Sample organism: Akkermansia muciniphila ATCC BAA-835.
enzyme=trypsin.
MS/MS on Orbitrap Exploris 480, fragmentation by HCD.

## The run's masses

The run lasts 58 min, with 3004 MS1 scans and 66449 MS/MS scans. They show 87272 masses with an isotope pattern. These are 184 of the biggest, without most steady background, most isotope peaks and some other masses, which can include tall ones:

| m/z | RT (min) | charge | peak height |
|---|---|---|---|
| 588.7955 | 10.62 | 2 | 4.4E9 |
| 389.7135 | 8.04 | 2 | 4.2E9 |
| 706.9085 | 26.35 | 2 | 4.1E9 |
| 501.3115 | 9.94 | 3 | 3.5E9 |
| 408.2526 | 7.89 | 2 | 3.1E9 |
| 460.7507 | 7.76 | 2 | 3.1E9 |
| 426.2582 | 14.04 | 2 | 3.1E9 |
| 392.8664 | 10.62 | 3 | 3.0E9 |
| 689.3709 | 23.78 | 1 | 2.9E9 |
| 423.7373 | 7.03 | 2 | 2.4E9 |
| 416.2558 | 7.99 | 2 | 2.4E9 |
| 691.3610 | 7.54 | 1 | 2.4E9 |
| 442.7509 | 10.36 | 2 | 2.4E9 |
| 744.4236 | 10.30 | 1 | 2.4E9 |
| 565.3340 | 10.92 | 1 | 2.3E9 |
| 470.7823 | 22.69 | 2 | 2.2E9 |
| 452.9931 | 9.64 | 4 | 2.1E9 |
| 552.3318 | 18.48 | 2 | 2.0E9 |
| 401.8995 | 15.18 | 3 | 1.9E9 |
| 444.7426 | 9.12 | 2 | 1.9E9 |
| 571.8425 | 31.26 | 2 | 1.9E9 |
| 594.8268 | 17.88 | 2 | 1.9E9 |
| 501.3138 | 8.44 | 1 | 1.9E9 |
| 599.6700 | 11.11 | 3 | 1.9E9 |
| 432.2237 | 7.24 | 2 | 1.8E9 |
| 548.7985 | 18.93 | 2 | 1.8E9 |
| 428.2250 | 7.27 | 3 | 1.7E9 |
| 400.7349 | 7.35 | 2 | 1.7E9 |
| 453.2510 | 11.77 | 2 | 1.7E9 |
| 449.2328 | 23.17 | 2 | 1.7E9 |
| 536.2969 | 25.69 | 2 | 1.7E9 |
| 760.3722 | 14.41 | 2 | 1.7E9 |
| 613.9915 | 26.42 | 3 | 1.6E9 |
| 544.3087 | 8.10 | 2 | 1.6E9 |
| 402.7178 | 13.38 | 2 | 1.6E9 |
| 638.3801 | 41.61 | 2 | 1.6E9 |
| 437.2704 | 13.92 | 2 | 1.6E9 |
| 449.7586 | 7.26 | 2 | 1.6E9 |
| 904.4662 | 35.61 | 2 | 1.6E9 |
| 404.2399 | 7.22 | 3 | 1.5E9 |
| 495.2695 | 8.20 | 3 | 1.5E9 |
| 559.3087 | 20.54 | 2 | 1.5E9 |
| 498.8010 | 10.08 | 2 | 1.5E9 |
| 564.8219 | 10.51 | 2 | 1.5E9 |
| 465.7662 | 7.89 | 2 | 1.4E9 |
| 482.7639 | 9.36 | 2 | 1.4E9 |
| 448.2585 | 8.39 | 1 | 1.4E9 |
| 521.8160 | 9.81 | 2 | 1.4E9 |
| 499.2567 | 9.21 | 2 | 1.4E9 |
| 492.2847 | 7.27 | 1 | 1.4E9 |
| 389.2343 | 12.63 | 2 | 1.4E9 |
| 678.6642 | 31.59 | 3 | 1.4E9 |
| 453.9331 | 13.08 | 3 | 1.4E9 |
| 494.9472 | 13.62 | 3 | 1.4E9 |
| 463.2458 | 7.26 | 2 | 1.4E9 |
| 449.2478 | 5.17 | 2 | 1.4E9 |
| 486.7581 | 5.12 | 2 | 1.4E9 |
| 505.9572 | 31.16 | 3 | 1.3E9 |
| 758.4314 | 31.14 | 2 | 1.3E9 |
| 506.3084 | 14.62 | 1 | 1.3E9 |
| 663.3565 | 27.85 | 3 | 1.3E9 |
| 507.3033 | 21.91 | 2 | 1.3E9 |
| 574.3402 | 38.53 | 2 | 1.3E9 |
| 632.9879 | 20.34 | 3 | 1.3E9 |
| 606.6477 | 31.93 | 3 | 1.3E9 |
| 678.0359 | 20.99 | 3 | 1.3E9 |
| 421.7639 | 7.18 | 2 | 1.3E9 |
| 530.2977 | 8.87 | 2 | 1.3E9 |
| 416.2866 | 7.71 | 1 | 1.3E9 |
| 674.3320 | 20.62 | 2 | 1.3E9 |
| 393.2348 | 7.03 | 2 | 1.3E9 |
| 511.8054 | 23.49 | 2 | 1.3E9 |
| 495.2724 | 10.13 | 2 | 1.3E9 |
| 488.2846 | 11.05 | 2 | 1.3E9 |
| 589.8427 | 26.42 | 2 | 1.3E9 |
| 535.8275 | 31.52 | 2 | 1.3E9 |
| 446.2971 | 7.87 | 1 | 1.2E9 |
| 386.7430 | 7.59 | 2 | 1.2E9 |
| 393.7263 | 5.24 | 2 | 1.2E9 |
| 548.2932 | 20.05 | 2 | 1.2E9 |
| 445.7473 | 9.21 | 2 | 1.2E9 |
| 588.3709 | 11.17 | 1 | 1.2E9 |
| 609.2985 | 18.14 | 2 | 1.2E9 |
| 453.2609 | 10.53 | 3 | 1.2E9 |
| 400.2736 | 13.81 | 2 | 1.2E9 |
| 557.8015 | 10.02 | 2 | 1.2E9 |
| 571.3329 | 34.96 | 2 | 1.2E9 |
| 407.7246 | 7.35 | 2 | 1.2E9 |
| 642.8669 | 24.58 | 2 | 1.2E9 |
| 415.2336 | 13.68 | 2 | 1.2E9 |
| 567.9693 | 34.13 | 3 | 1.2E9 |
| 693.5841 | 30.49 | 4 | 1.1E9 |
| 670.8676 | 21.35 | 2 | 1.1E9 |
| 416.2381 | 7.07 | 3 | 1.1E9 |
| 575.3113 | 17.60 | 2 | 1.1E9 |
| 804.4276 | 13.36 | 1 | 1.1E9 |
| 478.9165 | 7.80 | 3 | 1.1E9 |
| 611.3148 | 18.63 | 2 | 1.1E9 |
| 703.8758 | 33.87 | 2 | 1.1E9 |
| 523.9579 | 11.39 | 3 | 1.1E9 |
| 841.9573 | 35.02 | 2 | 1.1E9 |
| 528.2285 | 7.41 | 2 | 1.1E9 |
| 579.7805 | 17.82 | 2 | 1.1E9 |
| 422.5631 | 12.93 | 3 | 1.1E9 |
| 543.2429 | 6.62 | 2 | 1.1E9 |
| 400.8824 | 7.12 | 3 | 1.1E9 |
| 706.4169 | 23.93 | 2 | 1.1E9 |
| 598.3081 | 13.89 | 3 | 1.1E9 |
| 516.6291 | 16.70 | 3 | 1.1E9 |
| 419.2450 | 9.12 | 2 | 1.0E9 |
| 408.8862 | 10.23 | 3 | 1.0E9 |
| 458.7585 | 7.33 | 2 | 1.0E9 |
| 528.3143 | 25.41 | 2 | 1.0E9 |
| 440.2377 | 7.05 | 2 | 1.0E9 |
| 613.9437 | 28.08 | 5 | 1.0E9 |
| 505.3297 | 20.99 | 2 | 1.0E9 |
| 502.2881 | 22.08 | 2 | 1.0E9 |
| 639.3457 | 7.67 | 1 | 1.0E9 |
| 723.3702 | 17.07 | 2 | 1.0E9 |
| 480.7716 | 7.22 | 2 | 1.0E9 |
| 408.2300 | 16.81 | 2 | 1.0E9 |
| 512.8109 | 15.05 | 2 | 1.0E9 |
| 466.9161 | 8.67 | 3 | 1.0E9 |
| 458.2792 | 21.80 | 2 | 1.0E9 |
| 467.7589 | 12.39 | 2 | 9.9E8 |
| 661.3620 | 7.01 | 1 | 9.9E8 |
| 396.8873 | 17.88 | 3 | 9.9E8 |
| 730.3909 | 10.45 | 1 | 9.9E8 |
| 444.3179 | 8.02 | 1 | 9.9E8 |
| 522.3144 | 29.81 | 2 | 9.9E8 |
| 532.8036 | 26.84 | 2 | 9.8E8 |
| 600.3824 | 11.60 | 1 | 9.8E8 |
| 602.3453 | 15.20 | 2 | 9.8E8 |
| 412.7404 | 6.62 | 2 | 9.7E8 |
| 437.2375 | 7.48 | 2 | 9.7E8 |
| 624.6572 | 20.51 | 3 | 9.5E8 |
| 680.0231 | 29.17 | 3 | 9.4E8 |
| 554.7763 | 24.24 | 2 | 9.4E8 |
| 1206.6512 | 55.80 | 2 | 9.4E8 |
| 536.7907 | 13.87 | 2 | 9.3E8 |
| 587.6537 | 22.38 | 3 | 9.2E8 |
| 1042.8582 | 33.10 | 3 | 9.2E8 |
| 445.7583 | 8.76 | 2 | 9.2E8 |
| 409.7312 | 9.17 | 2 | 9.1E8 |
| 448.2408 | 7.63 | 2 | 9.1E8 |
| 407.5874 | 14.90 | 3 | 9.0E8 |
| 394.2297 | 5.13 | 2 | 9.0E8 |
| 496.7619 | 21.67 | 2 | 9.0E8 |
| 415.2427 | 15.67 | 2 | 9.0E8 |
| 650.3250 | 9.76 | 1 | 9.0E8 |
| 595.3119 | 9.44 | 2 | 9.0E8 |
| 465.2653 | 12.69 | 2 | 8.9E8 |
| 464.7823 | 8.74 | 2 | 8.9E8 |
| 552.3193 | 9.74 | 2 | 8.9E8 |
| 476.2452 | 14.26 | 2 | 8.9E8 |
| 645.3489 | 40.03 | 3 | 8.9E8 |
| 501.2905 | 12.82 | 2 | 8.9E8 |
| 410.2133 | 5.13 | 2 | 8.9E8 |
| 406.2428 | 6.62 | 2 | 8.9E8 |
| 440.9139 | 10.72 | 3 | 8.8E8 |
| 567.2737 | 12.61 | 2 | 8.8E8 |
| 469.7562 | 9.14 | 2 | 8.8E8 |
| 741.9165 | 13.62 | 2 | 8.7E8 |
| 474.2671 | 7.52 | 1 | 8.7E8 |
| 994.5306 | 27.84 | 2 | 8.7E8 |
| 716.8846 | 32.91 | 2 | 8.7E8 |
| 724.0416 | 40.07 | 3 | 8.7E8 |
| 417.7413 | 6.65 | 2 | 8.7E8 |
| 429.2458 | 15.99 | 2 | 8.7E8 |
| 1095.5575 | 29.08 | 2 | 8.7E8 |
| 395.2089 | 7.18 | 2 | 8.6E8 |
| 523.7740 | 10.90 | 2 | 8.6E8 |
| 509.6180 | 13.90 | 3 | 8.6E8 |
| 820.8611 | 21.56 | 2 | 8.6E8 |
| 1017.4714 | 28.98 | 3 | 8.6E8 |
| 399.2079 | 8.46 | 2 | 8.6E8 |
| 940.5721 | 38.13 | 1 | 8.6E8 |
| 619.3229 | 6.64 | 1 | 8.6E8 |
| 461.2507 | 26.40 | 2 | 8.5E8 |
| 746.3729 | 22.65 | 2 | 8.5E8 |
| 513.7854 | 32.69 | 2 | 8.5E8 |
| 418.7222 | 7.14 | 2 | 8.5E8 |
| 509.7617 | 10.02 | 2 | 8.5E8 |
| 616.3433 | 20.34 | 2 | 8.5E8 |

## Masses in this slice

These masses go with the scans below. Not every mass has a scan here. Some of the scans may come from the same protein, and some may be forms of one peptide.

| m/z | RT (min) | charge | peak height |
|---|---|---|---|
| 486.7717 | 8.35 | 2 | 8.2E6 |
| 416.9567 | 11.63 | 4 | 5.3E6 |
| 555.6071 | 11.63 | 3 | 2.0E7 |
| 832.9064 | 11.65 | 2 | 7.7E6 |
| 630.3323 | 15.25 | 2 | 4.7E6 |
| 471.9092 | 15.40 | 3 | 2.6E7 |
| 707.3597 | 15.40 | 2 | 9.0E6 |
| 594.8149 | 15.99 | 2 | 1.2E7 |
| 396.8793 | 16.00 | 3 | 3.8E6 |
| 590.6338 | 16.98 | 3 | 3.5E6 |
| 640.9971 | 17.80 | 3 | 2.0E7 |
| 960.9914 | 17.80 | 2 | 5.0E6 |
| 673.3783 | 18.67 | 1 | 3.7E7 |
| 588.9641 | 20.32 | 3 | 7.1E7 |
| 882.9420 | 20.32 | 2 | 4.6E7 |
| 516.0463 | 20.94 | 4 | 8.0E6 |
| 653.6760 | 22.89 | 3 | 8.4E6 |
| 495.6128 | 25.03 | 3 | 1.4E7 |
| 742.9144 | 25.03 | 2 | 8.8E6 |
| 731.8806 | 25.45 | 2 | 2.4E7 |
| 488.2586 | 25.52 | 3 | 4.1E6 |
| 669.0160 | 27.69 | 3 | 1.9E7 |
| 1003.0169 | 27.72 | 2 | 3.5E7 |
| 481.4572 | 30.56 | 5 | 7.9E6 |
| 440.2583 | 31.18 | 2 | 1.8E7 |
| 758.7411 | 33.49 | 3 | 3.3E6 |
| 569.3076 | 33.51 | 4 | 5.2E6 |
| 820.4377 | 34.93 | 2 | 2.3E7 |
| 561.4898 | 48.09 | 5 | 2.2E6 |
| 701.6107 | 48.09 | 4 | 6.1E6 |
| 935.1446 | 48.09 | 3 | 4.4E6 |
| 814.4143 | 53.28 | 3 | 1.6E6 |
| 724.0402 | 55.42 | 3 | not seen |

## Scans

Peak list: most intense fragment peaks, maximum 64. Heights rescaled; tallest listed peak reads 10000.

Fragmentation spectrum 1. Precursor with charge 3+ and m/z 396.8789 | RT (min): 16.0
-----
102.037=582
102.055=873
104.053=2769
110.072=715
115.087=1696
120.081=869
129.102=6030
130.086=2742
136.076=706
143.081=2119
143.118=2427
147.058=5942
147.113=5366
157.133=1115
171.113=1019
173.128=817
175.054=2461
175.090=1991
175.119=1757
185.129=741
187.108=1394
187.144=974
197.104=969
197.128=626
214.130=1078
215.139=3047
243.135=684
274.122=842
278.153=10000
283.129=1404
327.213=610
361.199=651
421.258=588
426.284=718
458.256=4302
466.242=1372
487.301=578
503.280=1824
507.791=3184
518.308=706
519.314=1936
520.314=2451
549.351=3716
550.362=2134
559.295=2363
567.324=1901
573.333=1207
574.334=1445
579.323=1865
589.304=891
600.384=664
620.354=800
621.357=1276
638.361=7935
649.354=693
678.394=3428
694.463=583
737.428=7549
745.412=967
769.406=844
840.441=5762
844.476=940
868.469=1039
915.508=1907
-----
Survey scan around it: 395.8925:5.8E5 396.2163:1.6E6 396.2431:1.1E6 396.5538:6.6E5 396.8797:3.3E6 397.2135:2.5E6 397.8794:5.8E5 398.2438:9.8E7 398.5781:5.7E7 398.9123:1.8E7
Peptide matches:
  ACVAVRPVDMK - 99%
Protein: Alpha-2-macroglobulin domain protein (Amuc_1565, B2ULJ9)
Fragment assignments:
147.113	y1
278.153	y2
589.304	y5
745.412	y6
844.476	y7
915.508	y8
458.256	y8++
507.791	y9++
559.295	y10++
175.054	b2
274.122	b3
129.102	y1-H2O
130.086	y1-NH3
147.058	a2
327.213	internal AVR
426.284	internal VAVR
104.053	imm M

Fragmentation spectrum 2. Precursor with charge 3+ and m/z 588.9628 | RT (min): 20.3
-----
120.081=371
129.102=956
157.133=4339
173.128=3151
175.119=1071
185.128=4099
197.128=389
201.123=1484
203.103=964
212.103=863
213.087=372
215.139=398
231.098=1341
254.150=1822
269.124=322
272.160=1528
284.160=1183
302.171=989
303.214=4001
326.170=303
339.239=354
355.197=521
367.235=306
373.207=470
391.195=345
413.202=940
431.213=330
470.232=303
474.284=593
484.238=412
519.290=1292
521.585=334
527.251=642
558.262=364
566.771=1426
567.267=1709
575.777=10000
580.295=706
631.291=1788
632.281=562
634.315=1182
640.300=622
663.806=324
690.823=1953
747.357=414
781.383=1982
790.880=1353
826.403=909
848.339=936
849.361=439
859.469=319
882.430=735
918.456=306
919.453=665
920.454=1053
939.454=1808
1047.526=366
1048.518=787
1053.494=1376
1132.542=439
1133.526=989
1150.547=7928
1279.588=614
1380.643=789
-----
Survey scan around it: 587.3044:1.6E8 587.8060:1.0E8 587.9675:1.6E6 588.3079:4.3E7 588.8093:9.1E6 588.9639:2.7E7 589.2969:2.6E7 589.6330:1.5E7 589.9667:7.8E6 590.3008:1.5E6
Peptide matches:
  IASITEPNGTFDTDKR - 99%
Protein: Alpha-2-macroglobulin domain protein (Amuc_1565, B2ULJ9)
Fragment assignments:
175.119	y1
303.214	y2
519.290	y4
634.315	y5
781.383	y6
391.195	y6++
882.430	y7
939.454	y8
470.232	y8++
1053.494	y9
527.251	y9++
1150.547	y10
575.777	y10++
1279.588	y11
640.300	y11++
1380.643	y12
690.823	y12++
790.880	y14++
826.403	y15++
185.128	b2
272.160	b3
1132.542	y10-H2O
1133.526	y10-NH3
566.771	y10-H2O++
567.267	y10-NH3++
631.291	y11-H2O++
254.150	b3-H2O
367.235	b4-H2O
157.133	a2
173.128	internal SI-CO
197.128	internal IT-H2O
201.123	internal SI
203.103	internal TE-CO
212.103	internal PN
213.087	internal TE-H2O
215.139	internal IT
231.098	internal TE
269.124	internal PNG
284.160	internal SIT-H2O
302.171	internal SIT
373.207	internal ASIT
431.213	internal SITE
120.081	imm F

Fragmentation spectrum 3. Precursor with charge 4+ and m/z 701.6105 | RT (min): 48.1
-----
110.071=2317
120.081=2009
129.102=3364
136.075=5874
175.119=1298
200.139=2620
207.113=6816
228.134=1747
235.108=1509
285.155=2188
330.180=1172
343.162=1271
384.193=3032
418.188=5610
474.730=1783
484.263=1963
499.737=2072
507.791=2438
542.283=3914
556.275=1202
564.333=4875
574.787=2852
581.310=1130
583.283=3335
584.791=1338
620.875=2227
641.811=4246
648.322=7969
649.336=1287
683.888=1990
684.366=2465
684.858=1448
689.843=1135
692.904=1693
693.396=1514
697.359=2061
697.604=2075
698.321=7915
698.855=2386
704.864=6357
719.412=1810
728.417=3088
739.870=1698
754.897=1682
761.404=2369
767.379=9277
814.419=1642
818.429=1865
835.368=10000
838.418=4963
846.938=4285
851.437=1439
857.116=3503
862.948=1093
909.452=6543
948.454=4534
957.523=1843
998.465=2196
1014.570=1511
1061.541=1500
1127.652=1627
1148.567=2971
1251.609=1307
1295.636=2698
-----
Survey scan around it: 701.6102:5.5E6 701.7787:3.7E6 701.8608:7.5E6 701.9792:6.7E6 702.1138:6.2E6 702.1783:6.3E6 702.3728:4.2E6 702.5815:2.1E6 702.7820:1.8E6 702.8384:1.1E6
Peptide matches:
  AYKDRYSNLGNLLFSLLHDSSYAR - 99%
Protein: Alpha-2-macroglobulin domain protein (Amuc_1565, B2ULJ9)
Fragment assignments:
175.119	y1
583.283	y5
835.368	y7
418.188	y7++
948.454	y8
474.730	y8++
1061.541	y9
1148.567	y10
574.787	y10++
1295.636	y11
648.322	y11++
704.864	y12++
761.404	y13++
818.429	y14++
846.938	y15++
857.116	y22+++
235.108	b2
998.465	b8
499.737	b8++
556.275	b9++
584.791	b10++
641.811	b11++
754.897	b13++
838.418	y15-NH3++
689.843	b12-NH3++
862.948	b15-H2O++
207.113	a2
697.359	p-NH3++++
200.139	internal NL-CO
228.134	internal NL
285.155	internal NLG
110.071	imm H
120.081	imm F
136.075	imm Y
697.604	p-NH3++++ isotope

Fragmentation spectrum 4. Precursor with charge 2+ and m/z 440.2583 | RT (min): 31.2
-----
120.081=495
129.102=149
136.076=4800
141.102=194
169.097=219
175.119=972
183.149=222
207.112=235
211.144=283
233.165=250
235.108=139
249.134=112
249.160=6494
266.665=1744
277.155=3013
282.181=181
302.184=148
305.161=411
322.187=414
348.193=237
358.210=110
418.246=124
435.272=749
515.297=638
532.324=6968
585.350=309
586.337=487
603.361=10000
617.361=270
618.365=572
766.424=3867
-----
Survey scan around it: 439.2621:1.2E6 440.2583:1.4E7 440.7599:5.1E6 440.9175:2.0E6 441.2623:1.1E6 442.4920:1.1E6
Peptide matches:
  LYAPLFR - 99%
Protein: Alpha-2-macroglobulin domain protein (Amuc_1565, B2ULJ9)
Fragment assignments:
175.119	y1
322.187	y2
435.272	y3
532.324	y4
266.665	y4++
603.361	y5
302.184	y5++
766.424	y6
277.155	b2
348.193	b3
305.161	y2-NH3
418.246	y3-NH3
515.297	y4-NH3
586.337	y5-NH3
249.160	a2
141.102	internal AP-CO
169.097	internal AP
183.149	internal PL-CO
207.112	internal YA-CO
211.144	internal PL
235.108	internal YA
282.181	internal APL
358.210	internal PLF
120.081	imm F
136.076	imm Y

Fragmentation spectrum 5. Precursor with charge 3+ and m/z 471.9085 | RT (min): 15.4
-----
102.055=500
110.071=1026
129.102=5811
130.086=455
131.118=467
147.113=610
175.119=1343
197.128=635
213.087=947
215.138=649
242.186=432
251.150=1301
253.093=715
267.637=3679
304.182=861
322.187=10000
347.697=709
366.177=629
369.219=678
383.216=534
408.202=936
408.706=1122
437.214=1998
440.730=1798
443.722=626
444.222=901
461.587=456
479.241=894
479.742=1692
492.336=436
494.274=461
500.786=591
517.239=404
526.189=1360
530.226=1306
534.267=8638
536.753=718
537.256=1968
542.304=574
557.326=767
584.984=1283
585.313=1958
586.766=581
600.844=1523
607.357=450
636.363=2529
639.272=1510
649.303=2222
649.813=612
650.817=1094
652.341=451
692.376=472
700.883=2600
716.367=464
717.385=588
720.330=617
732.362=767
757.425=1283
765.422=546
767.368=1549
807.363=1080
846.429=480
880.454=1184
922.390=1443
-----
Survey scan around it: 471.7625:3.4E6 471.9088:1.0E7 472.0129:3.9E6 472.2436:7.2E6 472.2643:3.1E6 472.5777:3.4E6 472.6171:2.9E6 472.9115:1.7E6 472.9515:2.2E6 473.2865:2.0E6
Peptide matches:
  LKLHDSADPDFR - 99%
Protein: Alpha-2-macroglobulin domain protein (Amuc_1565, B2ULJ9)
Fragment assignments:
175.119	y1
322.187	y2
437.214	y3
534.267	y4
267.637	y4++
720.330	y6
807.363	y7
922.390	y8
530.226	y9++
586.766	y10++
650.817	y11++
242.186	b2
607.357	b5
304.182	b5++
347.697	b6++
765.422	b7
383.216	b7++
880.454	b8
440.730	b8++
517.239	y4-NH3
213.087	internal DP
251.150	internal LH
253.093	internal HD
366.177	internal LHD
494.274	internal KLHD
110.071	imm H

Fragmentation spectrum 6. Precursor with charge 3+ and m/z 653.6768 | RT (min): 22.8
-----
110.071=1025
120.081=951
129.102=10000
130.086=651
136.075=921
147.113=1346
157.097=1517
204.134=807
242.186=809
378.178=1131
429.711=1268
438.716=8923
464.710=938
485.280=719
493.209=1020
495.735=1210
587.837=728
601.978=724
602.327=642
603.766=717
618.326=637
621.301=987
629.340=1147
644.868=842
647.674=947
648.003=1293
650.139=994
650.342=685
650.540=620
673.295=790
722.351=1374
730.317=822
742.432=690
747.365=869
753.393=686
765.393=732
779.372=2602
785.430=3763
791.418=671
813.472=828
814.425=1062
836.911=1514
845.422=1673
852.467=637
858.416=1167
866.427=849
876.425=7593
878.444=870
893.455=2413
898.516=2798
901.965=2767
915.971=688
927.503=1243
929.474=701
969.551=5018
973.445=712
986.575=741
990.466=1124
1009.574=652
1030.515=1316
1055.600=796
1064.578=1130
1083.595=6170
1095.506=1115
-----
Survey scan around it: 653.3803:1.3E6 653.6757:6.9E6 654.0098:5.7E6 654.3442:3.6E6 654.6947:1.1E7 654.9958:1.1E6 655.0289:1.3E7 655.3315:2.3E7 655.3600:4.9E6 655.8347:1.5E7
Peptide matches:
  GVLFRPDIANPGTKDCAGK - 99%
Protein: Alpha-2-macroglobulin domain protein (Amuc_1565, B2ULJ9)
Fragment assignments:
147.113	y1
204.134	y2
378.178	y4
493.209	y5
621.301	y6
722.351	y7
779.372	y8
876.425	y9
438.716	y9++
990.466	y10
495.735	y10++
845.422	y16++
901.965	y17++
157.097	b2
785.430	b7
898.516	b8
969.551	b9
485.280	b9++
1083.595	b10
791.418	b15++
878.444	b17++
130.086	y1-NH3
858.416	y9-H2O
429.711	y9-H2O++
973.445	y10-NH3
836.911	y16-NH3++
893.455	y17-NH3++
129.102	a2
242.186	a3
1055.600	a10
647.674	p-H2O+++
648.003	p-NH3+++
120.081	imm F

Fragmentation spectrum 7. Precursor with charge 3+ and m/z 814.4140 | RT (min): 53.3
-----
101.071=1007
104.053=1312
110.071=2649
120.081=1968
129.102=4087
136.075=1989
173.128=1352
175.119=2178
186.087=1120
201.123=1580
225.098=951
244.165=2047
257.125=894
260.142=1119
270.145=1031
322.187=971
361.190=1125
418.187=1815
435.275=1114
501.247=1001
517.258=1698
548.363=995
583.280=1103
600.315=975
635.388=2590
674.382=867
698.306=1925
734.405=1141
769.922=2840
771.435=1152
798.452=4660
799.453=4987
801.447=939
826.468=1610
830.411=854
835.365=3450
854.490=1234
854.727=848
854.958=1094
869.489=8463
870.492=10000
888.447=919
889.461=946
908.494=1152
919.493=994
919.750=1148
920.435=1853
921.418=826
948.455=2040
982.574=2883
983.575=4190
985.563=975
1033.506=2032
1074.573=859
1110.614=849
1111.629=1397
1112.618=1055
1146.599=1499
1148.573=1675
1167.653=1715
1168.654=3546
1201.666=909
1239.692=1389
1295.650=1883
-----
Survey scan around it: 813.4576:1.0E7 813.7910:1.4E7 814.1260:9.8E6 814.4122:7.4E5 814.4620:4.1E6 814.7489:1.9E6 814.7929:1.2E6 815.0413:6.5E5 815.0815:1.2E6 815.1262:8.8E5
Relative to scan 3, this peptide measures about 362.19 Da lighter. The peaks in common include scan 3's y1, y5, y7, y7++, y8, y10 and y11.
Peptide matches:
  DRYSNLGNLLFSLLHDSSYAR - 90%
Protein: Alpha-2-macroglobulin domain protein (Amuc_1565, B2ULJ9)
Fragment assignments:
175.119	y1
583.280	y5
698.306	y6
835.365	y7
418.187	y7++
948.455	y8
1148.573	y10
1295.650	y11
920.435	b8
1033.506	b9
517.258	b9++
1146.599	b10
110.071	imm H
120.081	imm F
136.075	imm Y
Likely interfering peptide: MKTPITVTVTGAAGQIAYSLLFR [z=3] - b2 260.142, y2 322.187, b3 361.190, y3 435.275, y5 635.388, y6 798.452, y7 869.489, y8 982.574, y10 1167.653

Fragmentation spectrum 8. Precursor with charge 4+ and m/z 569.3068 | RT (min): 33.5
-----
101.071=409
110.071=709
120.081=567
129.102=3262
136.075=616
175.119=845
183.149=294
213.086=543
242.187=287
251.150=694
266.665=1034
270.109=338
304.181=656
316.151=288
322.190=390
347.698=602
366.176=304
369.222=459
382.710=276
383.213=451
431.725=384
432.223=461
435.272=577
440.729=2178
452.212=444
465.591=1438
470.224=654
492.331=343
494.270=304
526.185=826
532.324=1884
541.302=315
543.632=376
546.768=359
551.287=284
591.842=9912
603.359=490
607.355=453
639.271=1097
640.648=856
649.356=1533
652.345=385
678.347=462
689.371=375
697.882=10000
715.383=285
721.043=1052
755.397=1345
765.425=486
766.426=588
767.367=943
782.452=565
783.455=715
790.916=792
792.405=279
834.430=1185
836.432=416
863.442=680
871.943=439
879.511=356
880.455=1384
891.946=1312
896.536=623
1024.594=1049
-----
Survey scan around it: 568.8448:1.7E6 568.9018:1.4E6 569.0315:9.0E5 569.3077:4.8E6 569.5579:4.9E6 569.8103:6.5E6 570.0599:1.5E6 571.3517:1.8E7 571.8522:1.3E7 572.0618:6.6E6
Against scan 5, the neutral mass is about 860.49 Da heavier. Shared peaks include scan 5's b5++, b6++, b7, b7++, b8, b8++, y1 and y2. Moved by the same mass, divided by the ion's charge: that scan's y4++ to 697.882 (y11++ here).
Peptide matches:
  LKLHDSADPDFRLYAPLFR - 99%
Protein: Alpha-2-macroglobulin domain protein (Amuc_1565, B2ULJ9)
Fragment assignments:
175.119	y1
322.190	y2
435.272	y3
532.324	y4
266.665	y4++
603.359	y5
766.426	y6
879.511	y7
591.842	y9++
649.356	y10++
697.882	y11++
465.591	y11+++
755.397	y12++
790.916	y13++
834.430	y14++
891.946	y15++
640.648	y16+++
678.347	y17+++
721.043	y18+++
242.187	b2
492.331	b4
607.355	b5
304.181	b5++
347.698	b6++
765.425	b7
383.213	b7++
880.455	b8
440.729	b8++
546.768	b10++
836.432	b14++
871.943	b15++
689.371	y11-NH3++
431.725	b8-H2O++
213.086	internal DP
251.150	internal LH
366.176	internal LHD
494.270	internal KLHD
792.405	internal PDFRLY
110.071	imm H
120.081	imm F
136.075	imm Y

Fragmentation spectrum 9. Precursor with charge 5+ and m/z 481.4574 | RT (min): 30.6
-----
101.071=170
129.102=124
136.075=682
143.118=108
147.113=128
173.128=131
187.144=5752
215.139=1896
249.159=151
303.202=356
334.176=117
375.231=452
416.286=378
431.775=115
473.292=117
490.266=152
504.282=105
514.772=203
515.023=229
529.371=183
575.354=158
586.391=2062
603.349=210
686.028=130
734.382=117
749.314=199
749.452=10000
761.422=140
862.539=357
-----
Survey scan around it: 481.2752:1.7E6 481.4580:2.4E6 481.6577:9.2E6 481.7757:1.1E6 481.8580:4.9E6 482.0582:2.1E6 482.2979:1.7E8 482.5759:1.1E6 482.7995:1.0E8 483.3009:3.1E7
Peptide matches:
  LYAPLFRMEEYKKPEFSVR - 60%
Protein: Alpha-2-macroglobulin domain protein (Amuc_1565, B2ULJ9), if the peptide is right
Fragment assignments:
734.382	y6
686.028	y16+++
249.159	a2
136.075	imm Y
Likely interfering peptide: TLYGIIGVK [z=2] - y1 147.113, b2 215.139, y3 303.202, y4 416.286, y5 529.371, y6 586.391, y7 749.452, y8 862.539

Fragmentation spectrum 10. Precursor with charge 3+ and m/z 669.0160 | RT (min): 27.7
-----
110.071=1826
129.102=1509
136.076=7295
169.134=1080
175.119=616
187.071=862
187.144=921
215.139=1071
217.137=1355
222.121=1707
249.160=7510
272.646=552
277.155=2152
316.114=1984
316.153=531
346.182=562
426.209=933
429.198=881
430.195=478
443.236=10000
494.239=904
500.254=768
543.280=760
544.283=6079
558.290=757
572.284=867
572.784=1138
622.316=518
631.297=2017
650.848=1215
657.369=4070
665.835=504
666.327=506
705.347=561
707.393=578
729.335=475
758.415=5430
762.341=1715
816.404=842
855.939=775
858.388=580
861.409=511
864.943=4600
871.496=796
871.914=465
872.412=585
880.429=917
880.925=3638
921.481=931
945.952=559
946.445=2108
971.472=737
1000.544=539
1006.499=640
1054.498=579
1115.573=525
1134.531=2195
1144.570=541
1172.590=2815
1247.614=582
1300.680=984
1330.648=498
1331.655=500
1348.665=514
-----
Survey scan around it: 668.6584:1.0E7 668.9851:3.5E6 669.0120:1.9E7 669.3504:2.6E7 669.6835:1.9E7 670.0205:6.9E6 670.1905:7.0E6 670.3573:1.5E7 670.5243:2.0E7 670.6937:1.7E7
Peptide matches:
  YLGEEIKGDEITLTPGNR - 99%
Protein: Alpha-2-macroglobulin domain protein (Amuc_1565, B2ULJ9)
Fragment assignments:
175.119	y1
346.182	y3
443.236	y4
222.121	y4++
544.283	y5
272.646	y5++
657.369	y6
758.415	y7
871.496	y8
1000.544	y9
1115.573	y10
558.290	y10++
1172.590	y11
1300.680	y12
650.848	y12++
707.393	y13++
864.943	y16++
921.481	y17++
277.155	b2
705.347	b6
1134.531	b10
1247.614	b11
1348.665	b12
426.209	y4-NH3
855.939	y16-H2O++
494.239	b9-H2O++
1330.648	b12-H2O
665.835	b12-H2O++
666.327	b12-NH3++
249.160	a2
187.071	internal GE
187.144	internal IT-CO
215.139	internal IT
316.114	internal GEE
429.198	internal LGEE
430.195	internal KGDE
136.076	imm Y
1331.655	b12-H2O isotope

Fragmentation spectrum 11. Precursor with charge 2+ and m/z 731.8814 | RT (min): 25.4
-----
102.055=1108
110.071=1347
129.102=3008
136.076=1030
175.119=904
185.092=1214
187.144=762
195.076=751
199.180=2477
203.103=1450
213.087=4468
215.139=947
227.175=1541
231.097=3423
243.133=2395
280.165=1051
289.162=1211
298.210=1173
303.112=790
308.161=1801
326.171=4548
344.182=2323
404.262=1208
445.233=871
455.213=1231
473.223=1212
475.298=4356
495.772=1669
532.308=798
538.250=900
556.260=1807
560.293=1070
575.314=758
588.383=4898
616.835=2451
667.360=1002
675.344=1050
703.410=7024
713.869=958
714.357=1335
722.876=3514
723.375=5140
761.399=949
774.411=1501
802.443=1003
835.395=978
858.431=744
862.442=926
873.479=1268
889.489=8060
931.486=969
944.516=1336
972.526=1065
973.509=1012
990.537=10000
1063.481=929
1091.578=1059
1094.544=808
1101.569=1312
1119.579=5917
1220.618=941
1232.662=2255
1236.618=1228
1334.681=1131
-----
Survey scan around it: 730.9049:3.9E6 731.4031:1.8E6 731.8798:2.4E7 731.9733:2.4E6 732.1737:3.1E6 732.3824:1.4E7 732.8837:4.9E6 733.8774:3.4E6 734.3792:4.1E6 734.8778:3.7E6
Peptide matches:
  ETLETWDIATRK - 99%
Protein: Alpha-2-macroglobulin domain protein (Amuc_1565, B2ULJ9)
Fragment assignments:
404.262	y3
475.298	y4
588.383	y5
703.410	y6
889.489	y7
990.537	y8
495.772	y8++
1119.579	y9
560.293	y9++
1232.662	y10
616.835	y10++
667.360	y11++
231.097	b2
344.182	b3
473.223	b4
129.102	y1-H2O
972.526	y8-H2O
973.509	y8-NH3
1101.569	y9-H2O
213.087	b2-H2O
326.171	b3-H2O
455.213	b4-H2O
556.260	b5-H2O
102.055	a1
203.103	a2
445.233	a4
722.876	p-H2O++
187.144	internal TL-CO
215.139	internal TL
243.133	internal LE
723.375	p-H2O++ isotope

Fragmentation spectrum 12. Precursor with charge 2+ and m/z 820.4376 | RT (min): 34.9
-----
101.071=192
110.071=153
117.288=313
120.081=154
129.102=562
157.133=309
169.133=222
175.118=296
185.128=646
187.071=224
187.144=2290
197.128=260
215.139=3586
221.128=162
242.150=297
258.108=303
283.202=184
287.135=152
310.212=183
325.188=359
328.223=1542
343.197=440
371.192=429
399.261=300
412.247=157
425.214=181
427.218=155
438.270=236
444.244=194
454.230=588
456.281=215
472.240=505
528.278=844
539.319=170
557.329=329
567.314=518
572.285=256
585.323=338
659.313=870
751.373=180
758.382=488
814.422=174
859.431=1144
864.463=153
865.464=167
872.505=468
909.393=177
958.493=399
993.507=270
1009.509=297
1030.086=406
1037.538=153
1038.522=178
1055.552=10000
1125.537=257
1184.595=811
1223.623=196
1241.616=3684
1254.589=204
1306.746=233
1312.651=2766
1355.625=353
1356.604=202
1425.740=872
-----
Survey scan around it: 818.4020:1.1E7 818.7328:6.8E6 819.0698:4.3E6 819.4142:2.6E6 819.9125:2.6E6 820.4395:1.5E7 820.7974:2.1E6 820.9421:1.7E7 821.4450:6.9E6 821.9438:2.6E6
Peptide matches:
  TLLAGEPVTVSFSYR - 99%
Protein: Alpha-2-macroglobulin domain protein (Amuc_1565, B2ULJ9)
Fragment assignments:
175.118	y1
425.214	y3
572.285	y4
659.313	y5
758.382	y6
859.431	y7
958.493	y8
1055.552	y9
528.278	y9++
1184.595	y10
1241.616	y11
1312.651	y12
1425.740	y13
215.139	b2
328.223	b3
399.261	b4
456.281	b5
585.323	b6
1037.538	y9-H2O
1038.522	y9-NH3
197.128	b2-H2O
310.212	b3-H2O
438.270	b5-H2O
567.314	b6-H2O
187.144	a2
557.329	a6
157.133	internal LA-CO
185.128	internal LA
187.071	internal GE
242.150	internal LAG
258.108	internal AGE
371.192	internal LAGE
427.218	internal EPVT
120.081	imm F

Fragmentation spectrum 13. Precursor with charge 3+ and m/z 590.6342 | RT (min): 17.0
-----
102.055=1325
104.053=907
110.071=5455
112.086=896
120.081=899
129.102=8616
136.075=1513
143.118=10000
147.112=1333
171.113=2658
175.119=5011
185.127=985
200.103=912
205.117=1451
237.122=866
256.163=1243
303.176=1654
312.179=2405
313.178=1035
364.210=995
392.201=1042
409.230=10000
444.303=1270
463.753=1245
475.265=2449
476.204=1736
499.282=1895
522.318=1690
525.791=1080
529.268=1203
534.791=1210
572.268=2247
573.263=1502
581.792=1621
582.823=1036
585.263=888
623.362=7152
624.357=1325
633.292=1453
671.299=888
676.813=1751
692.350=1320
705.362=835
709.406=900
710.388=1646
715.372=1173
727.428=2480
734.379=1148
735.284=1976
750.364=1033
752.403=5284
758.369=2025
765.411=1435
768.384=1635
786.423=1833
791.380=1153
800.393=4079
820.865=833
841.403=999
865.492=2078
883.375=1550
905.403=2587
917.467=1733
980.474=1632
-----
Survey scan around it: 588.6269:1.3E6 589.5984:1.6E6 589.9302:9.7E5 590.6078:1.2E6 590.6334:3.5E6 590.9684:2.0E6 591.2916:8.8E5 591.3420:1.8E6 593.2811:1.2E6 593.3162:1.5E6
Peptide matches:
  GITDKDGAM[Oxidation]IETIPHR - 99%
Protein: Alpha-2-macroglobulin domain protein (Amuc_1565, B2ULJ9)
Fragment assignments:
175.119	y1
312.179	y2
409.230	y3
205.117	y3++
522.318	y4
623.362	y5
752.403	y6
865.492	y7
692.350	y12++
800.393	y14++
171.113	b2
758.369	b8
905.403	b9
392.201	y3-NH3
303.176	y5-H2O++
791.380	y14-H2O++
841.403	b9-CH4SO
143.118	a2
102.055	imm E
104.053	imm M
110.071	imm H
112.086	imm R-NH3

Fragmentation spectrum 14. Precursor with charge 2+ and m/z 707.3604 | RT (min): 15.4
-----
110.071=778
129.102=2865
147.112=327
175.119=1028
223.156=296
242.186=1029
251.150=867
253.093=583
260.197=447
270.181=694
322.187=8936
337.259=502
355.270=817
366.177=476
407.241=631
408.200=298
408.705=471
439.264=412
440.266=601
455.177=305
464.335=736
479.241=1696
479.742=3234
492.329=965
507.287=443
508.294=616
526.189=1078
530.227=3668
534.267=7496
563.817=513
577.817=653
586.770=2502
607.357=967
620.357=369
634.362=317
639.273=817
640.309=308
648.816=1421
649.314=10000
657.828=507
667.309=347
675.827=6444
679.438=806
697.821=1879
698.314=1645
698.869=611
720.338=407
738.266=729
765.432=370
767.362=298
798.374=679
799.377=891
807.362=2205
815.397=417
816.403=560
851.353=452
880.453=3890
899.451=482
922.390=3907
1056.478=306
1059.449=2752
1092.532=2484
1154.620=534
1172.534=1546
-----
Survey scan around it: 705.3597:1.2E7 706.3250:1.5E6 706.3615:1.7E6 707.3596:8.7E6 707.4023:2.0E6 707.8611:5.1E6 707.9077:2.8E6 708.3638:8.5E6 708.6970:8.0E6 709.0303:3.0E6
The same neutral mass as scan 5, at another charge and at about the same time. Shared peaks include scan 5's y1, y2, y4, y6, y7, y8, y9++ and y10++.
Peptide matches:
  LKLHDSADPDFR - 99%
Protein: Alpha-2-macroglobulin domain protein (Amuc_1565, B2ULJ9)
Fragment assignments:
175.119	y1
322.187	y2
534.267	y4
720.338	y6
807.362	y7
922.390	y8
1059.449	y9
530.227	y9++
1172.534	y10
586.770	y10++
242.186	b2
355.270	b3
492.329	b4
607.357	b5
765.432	b7
880.453	b8
1092.532	b10
337.259	b3-H2O
464.335	a4
223.156	internal LH-CO
251.150	internal LH
253.093	internal HD
366.177	internal LHD
110.071	imm H

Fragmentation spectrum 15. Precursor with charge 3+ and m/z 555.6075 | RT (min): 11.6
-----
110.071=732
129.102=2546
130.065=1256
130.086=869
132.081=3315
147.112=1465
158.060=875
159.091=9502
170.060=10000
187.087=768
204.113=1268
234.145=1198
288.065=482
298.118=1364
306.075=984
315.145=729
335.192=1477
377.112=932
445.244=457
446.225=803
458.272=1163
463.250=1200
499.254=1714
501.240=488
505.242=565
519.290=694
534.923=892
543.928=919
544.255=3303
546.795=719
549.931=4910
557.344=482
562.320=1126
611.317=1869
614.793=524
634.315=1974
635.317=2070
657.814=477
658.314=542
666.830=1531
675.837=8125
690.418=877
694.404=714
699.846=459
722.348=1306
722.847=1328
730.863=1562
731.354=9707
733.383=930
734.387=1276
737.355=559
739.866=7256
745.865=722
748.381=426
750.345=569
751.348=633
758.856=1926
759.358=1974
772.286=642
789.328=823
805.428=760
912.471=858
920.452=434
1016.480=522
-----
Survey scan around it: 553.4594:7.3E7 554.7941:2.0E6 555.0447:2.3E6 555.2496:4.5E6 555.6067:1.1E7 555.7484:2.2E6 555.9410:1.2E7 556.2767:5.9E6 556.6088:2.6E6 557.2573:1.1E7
Peptide matches:
  WQEERMDKVQTSK - 99%
Protein: Alpha-2-macroglobulin domain protein (Amuc_1565, B2ULJ9)
Fragment assignments:
147.112	y1
234.145	y2
335.192	y3
463.250	y4
562.320	y5
690.418	y6
546.795	y9++
611.317	y10++
675.837	y11++
739.866	y12++
315.145	b2
129.102	y1-H2O
130.086	y1-NH3
445.244	y4-H2O
446.225	y4-NH3
666.830	y11-H2O++
730.863	y12-H2O++
731.354	y12-NH3++
298.118	b2-NH3
549.931	p-NH3+++
159.091	imm W
Likely interfering peptide: CSDAVDSAVSR [z=2] - b3 306.075, b4 377.112, y5 519.290, y6 634.315, y7 733.383

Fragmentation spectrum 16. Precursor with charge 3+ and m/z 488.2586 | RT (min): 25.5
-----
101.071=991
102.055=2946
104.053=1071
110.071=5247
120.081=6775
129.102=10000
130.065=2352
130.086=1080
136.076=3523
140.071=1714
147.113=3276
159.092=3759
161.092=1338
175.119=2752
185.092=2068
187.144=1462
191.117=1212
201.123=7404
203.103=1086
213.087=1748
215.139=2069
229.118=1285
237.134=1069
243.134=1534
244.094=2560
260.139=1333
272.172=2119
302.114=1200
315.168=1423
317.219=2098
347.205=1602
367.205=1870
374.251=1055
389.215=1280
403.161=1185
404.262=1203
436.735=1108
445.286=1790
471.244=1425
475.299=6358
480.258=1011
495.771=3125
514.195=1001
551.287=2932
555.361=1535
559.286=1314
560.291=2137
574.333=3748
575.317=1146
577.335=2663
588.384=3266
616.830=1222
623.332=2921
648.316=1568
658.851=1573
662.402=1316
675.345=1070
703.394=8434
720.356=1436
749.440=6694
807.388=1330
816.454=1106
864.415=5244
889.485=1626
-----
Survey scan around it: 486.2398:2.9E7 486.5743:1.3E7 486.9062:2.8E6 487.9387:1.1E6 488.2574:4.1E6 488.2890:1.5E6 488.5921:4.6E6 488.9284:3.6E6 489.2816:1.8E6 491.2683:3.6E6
Same neutral mass as scan 11, in a different charge state and at about the same time. Recurring here: that scan's y3, y4, y5, y7, y8++, y9++ and y10++.
Peptide matches:
  ETLETWDIATRK - 99%
Protein: Alpha-2-macroglobulin domain protein (Amuc_1565, B2ULJ9)
Fragment assignments:
147.113	y1
404.262	y3
475.299	y4
588.384	y5
889.485	y7
495.771	y8++
560.291	y9++
616.830	y10++
129.102	y1-H2O
130.086	y1-NH3
436.735	y7-NH3++
551.287	y9-H2O++
658.851	y11-NH3++
213.087	b2-H2O
102.055	a1
203.103	a2
403.161	internal TWD
159.092	imm W

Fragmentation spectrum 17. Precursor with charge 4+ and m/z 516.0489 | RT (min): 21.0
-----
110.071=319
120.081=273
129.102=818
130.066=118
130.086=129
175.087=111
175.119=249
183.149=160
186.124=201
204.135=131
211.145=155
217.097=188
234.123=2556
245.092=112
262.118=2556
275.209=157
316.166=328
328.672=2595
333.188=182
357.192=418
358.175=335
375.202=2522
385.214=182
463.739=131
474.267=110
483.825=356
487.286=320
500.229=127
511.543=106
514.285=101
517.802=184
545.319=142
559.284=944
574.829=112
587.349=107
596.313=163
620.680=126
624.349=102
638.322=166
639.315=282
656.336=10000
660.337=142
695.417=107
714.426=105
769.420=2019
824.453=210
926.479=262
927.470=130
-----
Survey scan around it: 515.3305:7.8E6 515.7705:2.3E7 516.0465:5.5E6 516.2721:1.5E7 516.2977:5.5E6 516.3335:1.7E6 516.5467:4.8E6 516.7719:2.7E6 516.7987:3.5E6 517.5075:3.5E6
Peptide matches:
  GKQNPFKINPLSIHPDKK - 90%
Protein: Alpha-2-macroglobulin domain protein (Amuc_1565, B2ULJ9)
Fragment assignments:
275.209	y2
487.286	y4
624.349	y5
824.453	y7
517.802	y9++
574.829	y10++
695.417	y12++
545.319	y14+++
186.124	b2
514.285	b9++
129.102	y1-H2O
130.086	y1-NH3
511.543	p-H2O++++
110.071	imm H
120.081	imm F
Likely interfering peptide: NFLPPESAR [z=2] - y1 175.119, b2 262.118, y3 333.188, b3 375.202, y5 559.284, y6 656.336, y7 769.420

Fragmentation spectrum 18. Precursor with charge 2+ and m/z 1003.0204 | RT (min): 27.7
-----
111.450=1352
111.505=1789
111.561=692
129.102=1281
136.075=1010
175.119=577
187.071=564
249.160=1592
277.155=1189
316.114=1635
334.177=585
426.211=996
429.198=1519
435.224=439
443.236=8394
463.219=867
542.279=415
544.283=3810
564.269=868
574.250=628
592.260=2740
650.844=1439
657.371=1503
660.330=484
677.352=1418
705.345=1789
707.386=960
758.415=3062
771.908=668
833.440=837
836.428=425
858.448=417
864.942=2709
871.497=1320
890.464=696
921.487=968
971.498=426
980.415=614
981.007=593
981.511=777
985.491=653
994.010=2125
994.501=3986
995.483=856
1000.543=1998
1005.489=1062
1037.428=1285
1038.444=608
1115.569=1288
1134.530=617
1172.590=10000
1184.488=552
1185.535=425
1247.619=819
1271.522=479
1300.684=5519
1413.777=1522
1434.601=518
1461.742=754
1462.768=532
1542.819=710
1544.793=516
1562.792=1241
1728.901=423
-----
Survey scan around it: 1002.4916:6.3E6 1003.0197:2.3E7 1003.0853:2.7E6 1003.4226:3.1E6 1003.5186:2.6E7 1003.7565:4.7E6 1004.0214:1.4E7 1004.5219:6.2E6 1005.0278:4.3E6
The same neutral mass as scan 10, in a different charge state and at about the same time. The peaks in common include scan 10's y9, y10, y11, y12, y12++, y13++, y16++ and y17++.
Peptide matches:
  YLGEEIKGDEITLTPGNR - 99%
Protein: Alpha-2-macroglobulin domain protein (Amuc_1565, B2ULJ9)
Fragment assignments:
175.119	y1
443.236	y4
544.283	y5
657.371	y6
758.415	y7
871.497	y8
1000.543	y9
1115.569	y10
1172.590	y11
1300.684	y12
650.844	y12++
1413.777	y13
707.386	y13++
1542.819	y14
771.908	y14++
836.428	y15++
864.942	y16++
921.487	y17++
277.155	b2
334.177	b3
463.219	b4
592.260	b5
705.345	b6
833.440	b7
890.464	b8
1005.489	b9
1134.530	b10
1247.619	b11
1461.742	b13
1562.792	b14
426.211	y4-NH3
574.250	b5-H2O
1544.793	b14-H2O
249.160	a2
435.224	a4
564.269	a5
677.352	a6
994.010	p-H2O++
994.501	p-NH3++
187.071	internal GE
316.114	internal GEE
429.198	internal LGEE
136.075	imm Y

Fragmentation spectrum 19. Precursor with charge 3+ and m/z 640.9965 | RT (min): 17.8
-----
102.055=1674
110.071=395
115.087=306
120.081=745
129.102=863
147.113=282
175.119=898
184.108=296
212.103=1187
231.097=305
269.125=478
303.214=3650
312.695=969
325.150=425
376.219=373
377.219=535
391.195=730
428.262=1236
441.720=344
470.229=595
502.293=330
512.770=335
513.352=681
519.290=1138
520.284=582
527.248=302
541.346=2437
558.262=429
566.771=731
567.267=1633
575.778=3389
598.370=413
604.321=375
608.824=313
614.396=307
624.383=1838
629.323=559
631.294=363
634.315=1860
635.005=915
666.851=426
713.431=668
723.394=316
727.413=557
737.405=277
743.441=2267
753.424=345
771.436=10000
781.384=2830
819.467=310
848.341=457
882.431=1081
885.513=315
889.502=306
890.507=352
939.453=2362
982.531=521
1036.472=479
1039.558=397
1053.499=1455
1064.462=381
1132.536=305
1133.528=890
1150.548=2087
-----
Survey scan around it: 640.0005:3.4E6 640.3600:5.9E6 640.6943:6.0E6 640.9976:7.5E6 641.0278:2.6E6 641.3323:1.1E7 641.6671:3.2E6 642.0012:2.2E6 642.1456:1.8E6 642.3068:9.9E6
Compared with scan 2, the neutral mass is about 156.10 Da heavier. The peaks in common include scan 2's y6++, y7, y8, y8++, y9, y9++, y10 and y10++. Shifted by that mass: scan 2's b3 to 428.262 (b4 here).
Peptide matches:
  RIASITEPNGTFDTDKR - 99%
Protein: Alpha-2-macroglobulin domain protein (Amuc_1565, B2ULJ9)
Fragment assignments:
175.119	y1
303.214	y2
519.290	y4
634.315	y5
781.384	y6
391.195	y6++
882.431	y7
441.720	y7++
939.453	y8
470.229	y8++
1053.499	y9
527.248	y9++
1150.548	y10
575.778	y10++
428.262	b4
541.346	b5
771.436	b7
982.531	b9
1039.558	b10
520.284	b10++
1036.472	y9-NH3
1132.536	y10-H2O
1133.528	y10-NH3
566.771	y10-H2O++
567.267	y10-NH3++
631.294	y11-H2O++
624.383	b6-H2O
312.695	b6-H2O++
753.424	b7-H2O
377.219	b7-H2O++
513.352	a5
743.441	a7
184.108	internal PN-CO
212.103	internal PN
231.097	internal TE
269.125	internal PNG
102.055	imm E
120.081	imm F

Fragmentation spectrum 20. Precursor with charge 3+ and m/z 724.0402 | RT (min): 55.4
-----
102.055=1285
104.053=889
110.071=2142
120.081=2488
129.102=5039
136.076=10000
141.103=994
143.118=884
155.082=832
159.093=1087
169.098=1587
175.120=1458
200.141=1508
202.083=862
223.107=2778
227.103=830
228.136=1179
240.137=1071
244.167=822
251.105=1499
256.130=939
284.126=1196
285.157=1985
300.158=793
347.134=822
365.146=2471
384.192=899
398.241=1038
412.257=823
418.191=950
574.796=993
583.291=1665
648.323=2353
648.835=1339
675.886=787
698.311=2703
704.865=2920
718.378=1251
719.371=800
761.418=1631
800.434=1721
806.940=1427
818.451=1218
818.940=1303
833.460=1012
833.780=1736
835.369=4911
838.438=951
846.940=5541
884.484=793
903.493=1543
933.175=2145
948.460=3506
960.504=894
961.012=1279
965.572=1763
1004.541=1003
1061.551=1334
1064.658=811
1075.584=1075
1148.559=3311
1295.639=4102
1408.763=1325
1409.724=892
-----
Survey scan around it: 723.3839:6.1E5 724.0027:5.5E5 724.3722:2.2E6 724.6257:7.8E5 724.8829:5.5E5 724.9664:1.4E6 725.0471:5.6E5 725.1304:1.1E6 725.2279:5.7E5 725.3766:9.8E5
Compared with scan 7, this peptide measures about 271.12 Da lighter. Recurring here: scan 7's y1, y5, y6, y7, y7++, y8, y10 and y11.
Peptide matches:
  YSNLGNLLFSLLHDSSYAR - 99%
Protein: Alpha-2-macroglobulin domain protein (Amuc_1565, B2ULJ9)
Fragment assignments:
175.120	y1
583.291	y5
698.311	y6
835.369	y7
418.191	y7++
948.460	y8
1061.551	y9
1148.559	y10
574.796	y10++
1295.639	y11
648.323	y11++
704.865	y12++
761.418	y13++
846.940	y15++
903.493	y16++
960.504	y17++
251.105	b2
365.146	b3
838.438	y15-NH3++
347.134	b3-H2O
223.107	a2
200.141	internal NL-CO
202.083	internal SN
228.136	internal NL
285.157	internal NLG
398.241	internal LGNL
110.071	imm H
120.081	imm F
136.076	imm Y
961.012	y17++ isotope

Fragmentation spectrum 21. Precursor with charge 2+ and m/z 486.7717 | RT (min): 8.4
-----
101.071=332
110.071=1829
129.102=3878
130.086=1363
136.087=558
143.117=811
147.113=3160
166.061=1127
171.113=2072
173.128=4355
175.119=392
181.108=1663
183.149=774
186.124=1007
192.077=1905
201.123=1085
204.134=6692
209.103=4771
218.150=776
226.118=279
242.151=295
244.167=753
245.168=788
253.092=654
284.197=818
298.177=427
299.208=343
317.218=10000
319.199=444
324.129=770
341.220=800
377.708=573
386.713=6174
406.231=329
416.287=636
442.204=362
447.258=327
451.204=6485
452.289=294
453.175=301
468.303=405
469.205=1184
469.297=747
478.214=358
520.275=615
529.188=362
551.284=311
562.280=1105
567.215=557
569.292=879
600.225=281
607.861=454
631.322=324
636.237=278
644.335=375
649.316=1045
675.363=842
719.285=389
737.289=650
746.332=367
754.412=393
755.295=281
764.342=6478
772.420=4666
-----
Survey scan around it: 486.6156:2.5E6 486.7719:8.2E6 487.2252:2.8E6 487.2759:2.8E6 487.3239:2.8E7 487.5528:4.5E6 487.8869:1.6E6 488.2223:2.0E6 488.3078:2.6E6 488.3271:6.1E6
Peptide matches:
  TVPLDKDGK - 99%
Protein: Alpha-2-macroglobulin domain protein (Amuc_1565, B2ULJ9)
Fragment assignments:
147.113	y1
204.134	y2
447.258	y4
562.280	y5
675.363	y6
772.420	y7
386.713	y7++
201.123	b2
298.177	b3
129.102	y1-H2O
130.086	y1-NH3
186.124	y2-H2O
754.412	y7-H2O
377.708	y7-H2O++
173.128	a2
569.292	internal PLDKD

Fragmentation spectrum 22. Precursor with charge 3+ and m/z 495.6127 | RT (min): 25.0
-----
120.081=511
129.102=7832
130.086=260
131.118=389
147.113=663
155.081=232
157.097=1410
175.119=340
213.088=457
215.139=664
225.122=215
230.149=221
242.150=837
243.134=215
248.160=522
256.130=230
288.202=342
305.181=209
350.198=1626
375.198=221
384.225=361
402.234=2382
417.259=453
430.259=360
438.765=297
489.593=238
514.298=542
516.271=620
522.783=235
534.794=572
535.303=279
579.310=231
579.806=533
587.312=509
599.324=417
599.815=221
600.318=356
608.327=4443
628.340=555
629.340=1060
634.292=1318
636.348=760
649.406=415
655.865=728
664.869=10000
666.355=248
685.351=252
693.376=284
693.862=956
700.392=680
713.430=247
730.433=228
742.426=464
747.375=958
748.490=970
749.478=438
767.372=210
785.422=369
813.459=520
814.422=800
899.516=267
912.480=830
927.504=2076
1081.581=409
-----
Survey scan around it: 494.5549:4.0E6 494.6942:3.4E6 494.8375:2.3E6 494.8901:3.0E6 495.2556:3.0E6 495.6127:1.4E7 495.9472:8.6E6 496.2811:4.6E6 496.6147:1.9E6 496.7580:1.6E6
Against scan 6, this peptide measures about 474.19 Da lighter. Recurring here: that scan's b2, b7 and y1. Moved by the same mass, divided by the ion's charge: that scan's y7 to 248.160 (y2 here), y8 to 305.181 (y3 here), y9 to 402.234 (y4 here), y10 to 516.271 (y5 here), y16++ to 608.327 (y11++ here).
Peptide matches:
  GVLFRPDIANPGTK - 99%
Protein: Alpha-2-macroglobulin domain protein (Amuc_1565, B2ULJ9)
Fragment assignments:
147.113	y1
248.160	y2
305.181	y3
402.234	y4
516.271	y5
587.312	y6
700.392	y7
912.480	y9
534.794	y10++
608.327	y11++
664.869	y12++
157.097	b2
785.422	b7
130.086	y1-NH3
230.149	y2-H2O
384.225	y4-H2O
599.324	y11-H2O++
599.815	y11-NH3++
655.865	y12-H2O++
129.102	a2
155.081	internal PG
213.088	internal PD
256.130	internal PGT
417.259	internal LFR
120.081	imm F

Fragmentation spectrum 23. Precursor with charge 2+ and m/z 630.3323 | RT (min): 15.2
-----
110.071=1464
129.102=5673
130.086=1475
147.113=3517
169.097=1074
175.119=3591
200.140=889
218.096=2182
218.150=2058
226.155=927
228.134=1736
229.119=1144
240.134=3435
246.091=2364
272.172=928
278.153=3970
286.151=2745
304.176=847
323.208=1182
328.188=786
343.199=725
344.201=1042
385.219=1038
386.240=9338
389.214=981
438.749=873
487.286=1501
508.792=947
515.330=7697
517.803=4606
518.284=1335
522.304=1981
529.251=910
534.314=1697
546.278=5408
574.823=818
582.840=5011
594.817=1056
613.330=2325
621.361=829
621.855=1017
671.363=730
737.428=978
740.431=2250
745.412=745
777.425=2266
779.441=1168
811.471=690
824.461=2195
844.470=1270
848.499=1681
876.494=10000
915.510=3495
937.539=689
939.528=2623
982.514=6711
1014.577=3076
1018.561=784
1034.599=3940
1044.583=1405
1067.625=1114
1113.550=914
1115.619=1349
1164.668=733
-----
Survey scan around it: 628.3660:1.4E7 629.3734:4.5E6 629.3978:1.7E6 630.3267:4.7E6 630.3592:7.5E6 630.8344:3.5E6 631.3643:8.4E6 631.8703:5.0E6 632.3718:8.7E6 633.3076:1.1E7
Against scan 1, the neutral mass is about 71.04 Da heavier. The peaks in common include that scan's y1, y2, y7 and y8. Moved by the same mass, divided by the ion's charge: that scan's b2 to 246.091, y10++ to 594.817.
Peptide matches:
  AC[Propionamide]VAVRPVDMK - 90%
Protein: Alpha-2-macroglobulin domain protein (Amuc_1565, B2ULJ9)
Fragment assignments:
147.113	y1
278.153	y2
844.470	y7
915.510	y8
1014.577	y9
594.817	y10++
246.091	b2
671.363	b6
982.514	b9
1113.550	b10
129.102	y1-H2O
130.086	y1-NH3
286.151	y5-H2O++
218.096	a2

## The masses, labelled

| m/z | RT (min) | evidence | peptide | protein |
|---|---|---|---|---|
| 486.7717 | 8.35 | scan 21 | TVPLDKDGK | Alpha-2-macroglobulin domain protein (B2ULJ9) |
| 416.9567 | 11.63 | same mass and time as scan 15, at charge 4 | WQEERMDKVQTSK | Alpha-2-macroglobulin domain protein (B2ULJ9) |
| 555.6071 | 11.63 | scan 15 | WQEERMDKVQTSK | Alpha-2-macroglobulin domain protein (B2ULJ9) |
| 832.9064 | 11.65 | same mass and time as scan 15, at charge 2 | WQEERMDKVQTSK | Alpha-2-macroglobulin domain protein (B2ULJ9) |
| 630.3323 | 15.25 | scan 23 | AC[Propionamide]VAVRPVDMK | Alpha-2-macroglobulin domain protein (B2ULJ9) |
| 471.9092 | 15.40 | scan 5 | LKLHDSADPDFR | Alpha-2-macroglobulin domain protein (B2ULJ9) |
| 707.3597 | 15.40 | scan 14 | LKLHDSADPDFR | Alpha-2-macroglobulin domain protein (B2ULJ9) |
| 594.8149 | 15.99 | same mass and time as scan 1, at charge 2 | ACVAVRPVDMK | Alpha-2-macroglobulin domain protein (B2ULJ9) |
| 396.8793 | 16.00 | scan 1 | ACVAVRPVDMK | Alpha-2-macroglobulin domain protein (B2ULJ9) |
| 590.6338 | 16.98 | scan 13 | GITDKDGAM[Oxidation]IETIPHR | Alpha-2-macroglobulin domain protein (B2ULJ9) |
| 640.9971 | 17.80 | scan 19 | RIASITEPNGTFDTDKR | Alpha-2-macroglobulin domain protein (B2ULJ9) |
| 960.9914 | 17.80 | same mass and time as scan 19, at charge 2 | RIASITEPNGTFDTDKR | Alpha-2-macroglobulin domain protein (B2ULJ9) |
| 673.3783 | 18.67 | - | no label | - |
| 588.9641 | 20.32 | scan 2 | IASITEPNGTFDTDKR | Alpha-2-macroglobulin domain protein (B2ULJ9) |
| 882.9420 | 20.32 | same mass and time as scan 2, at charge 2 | IASITEPNGTFDTDKR | Alpha-2-macroglobulin domain protein (B2ULJ9) |
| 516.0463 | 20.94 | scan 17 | GKQNPFKINPLSIHPDKK | Alpha-2-macroglobulin domain protein (B2ULJ9) |
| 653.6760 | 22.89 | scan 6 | GVLFRPDIANPGTKDCAGK | Alpha-2-macroglobulin domain protein (B2ULJ9) |
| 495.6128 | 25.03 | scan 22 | GVLFRPDIANPGTK | Alpha-2-macroglobulin domain protein (B2ULJ9) |
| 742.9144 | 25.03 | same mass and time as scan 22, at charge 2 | GVLFRPDIANPGTK | Alpha-2-macroglobulin domain protein (B2ULJ9) |
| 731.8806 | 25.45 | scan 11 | ETLETWDIATRK | Alpha-2-macroglobulin domain protein (B2ULJ9) |
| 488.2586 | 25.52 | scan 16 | ETLETWDIATRK | Alpha-2-macroglobulin domain protein (B2ULJ9) |
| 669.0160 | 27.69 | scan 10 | YLGEEIKGDEITLTPGNR | Alpha-2-macroglobulin domain protein (B2ULJ9) |
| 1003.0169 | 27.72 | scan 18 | YLGEEIKGDEITLTPGNR | Alpha-2-macroglobulin domain protein (B2ULJ9) |
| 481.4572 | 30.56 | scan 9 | LYAPLFRMEEYKKPEFSVR (uncertain) | Alpha-2-macroglobulin domain protein (B2ULJ9), if the peptide is right |
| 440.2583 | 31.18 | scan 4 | LYAPLFR | Alpha-2-macroglobulin domain protein (B2ULJ9) |
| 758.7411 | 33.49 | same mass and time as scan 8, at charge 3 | LKLHDSADPDFRLYAPLFR | Alpha-2-macroglobulin domain protein (B2ULJ9) |
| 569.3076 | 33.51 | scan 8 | LKLHDSADPDFRLYAPLFR | Alpha-2-macroglobulin domain protein (B2ULJ9) |
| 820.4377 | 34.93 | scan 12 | TLLAGEPVTVSFSYR | Alpha-2-macroglobulin domain protein (B2ULJ9) |
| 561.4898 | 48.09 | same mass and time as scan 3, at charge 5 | AYKDRYSNLGNLLFSLLHDSSYAR | Alpha-2-macroglobulin domain protein (B2ULJ9) |
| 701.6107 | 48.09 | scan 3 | AYKDRYSNLGNLLFSLLHDSSYAR | Alpha-2-macroglobulin domain protein (B2ULJ9) |
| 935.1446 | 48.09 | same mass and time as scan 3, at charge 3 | AYKDRYSNLGNLLFSLLHDSSYAR | Alpha-2-macroglobulin domain protein (B2ULJ9) |
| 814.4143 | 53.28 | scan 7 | DRYSNLGNLLFSLLHDSSYAR | Alpha-2-macroglobulin domain protein (B2ULJ9) |
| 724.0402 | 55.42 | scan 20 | YSNLGNLLFSLLHDSSYAR | Alpha-2-macroglobulin domain protein (B2ULJ9) |

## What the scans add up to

- Scans 1, 2, 3, 4, 5, 6, 7, 8, 10, 11, 12, 13, 14, 15, 16, 17, 18, 19, 20, 21, 22 and 23: 18 peptides of Alpha-2-macroglobulin domain protein (Amuc_1565, B2ULJ9). These scans cover residues 431-462, 467-477, 479-491, 496-537, 623-638, 706-724, 772-790, 881-889, 987-998 and 1040-1057 of its 2125 residues. Scan 9 may belong here too.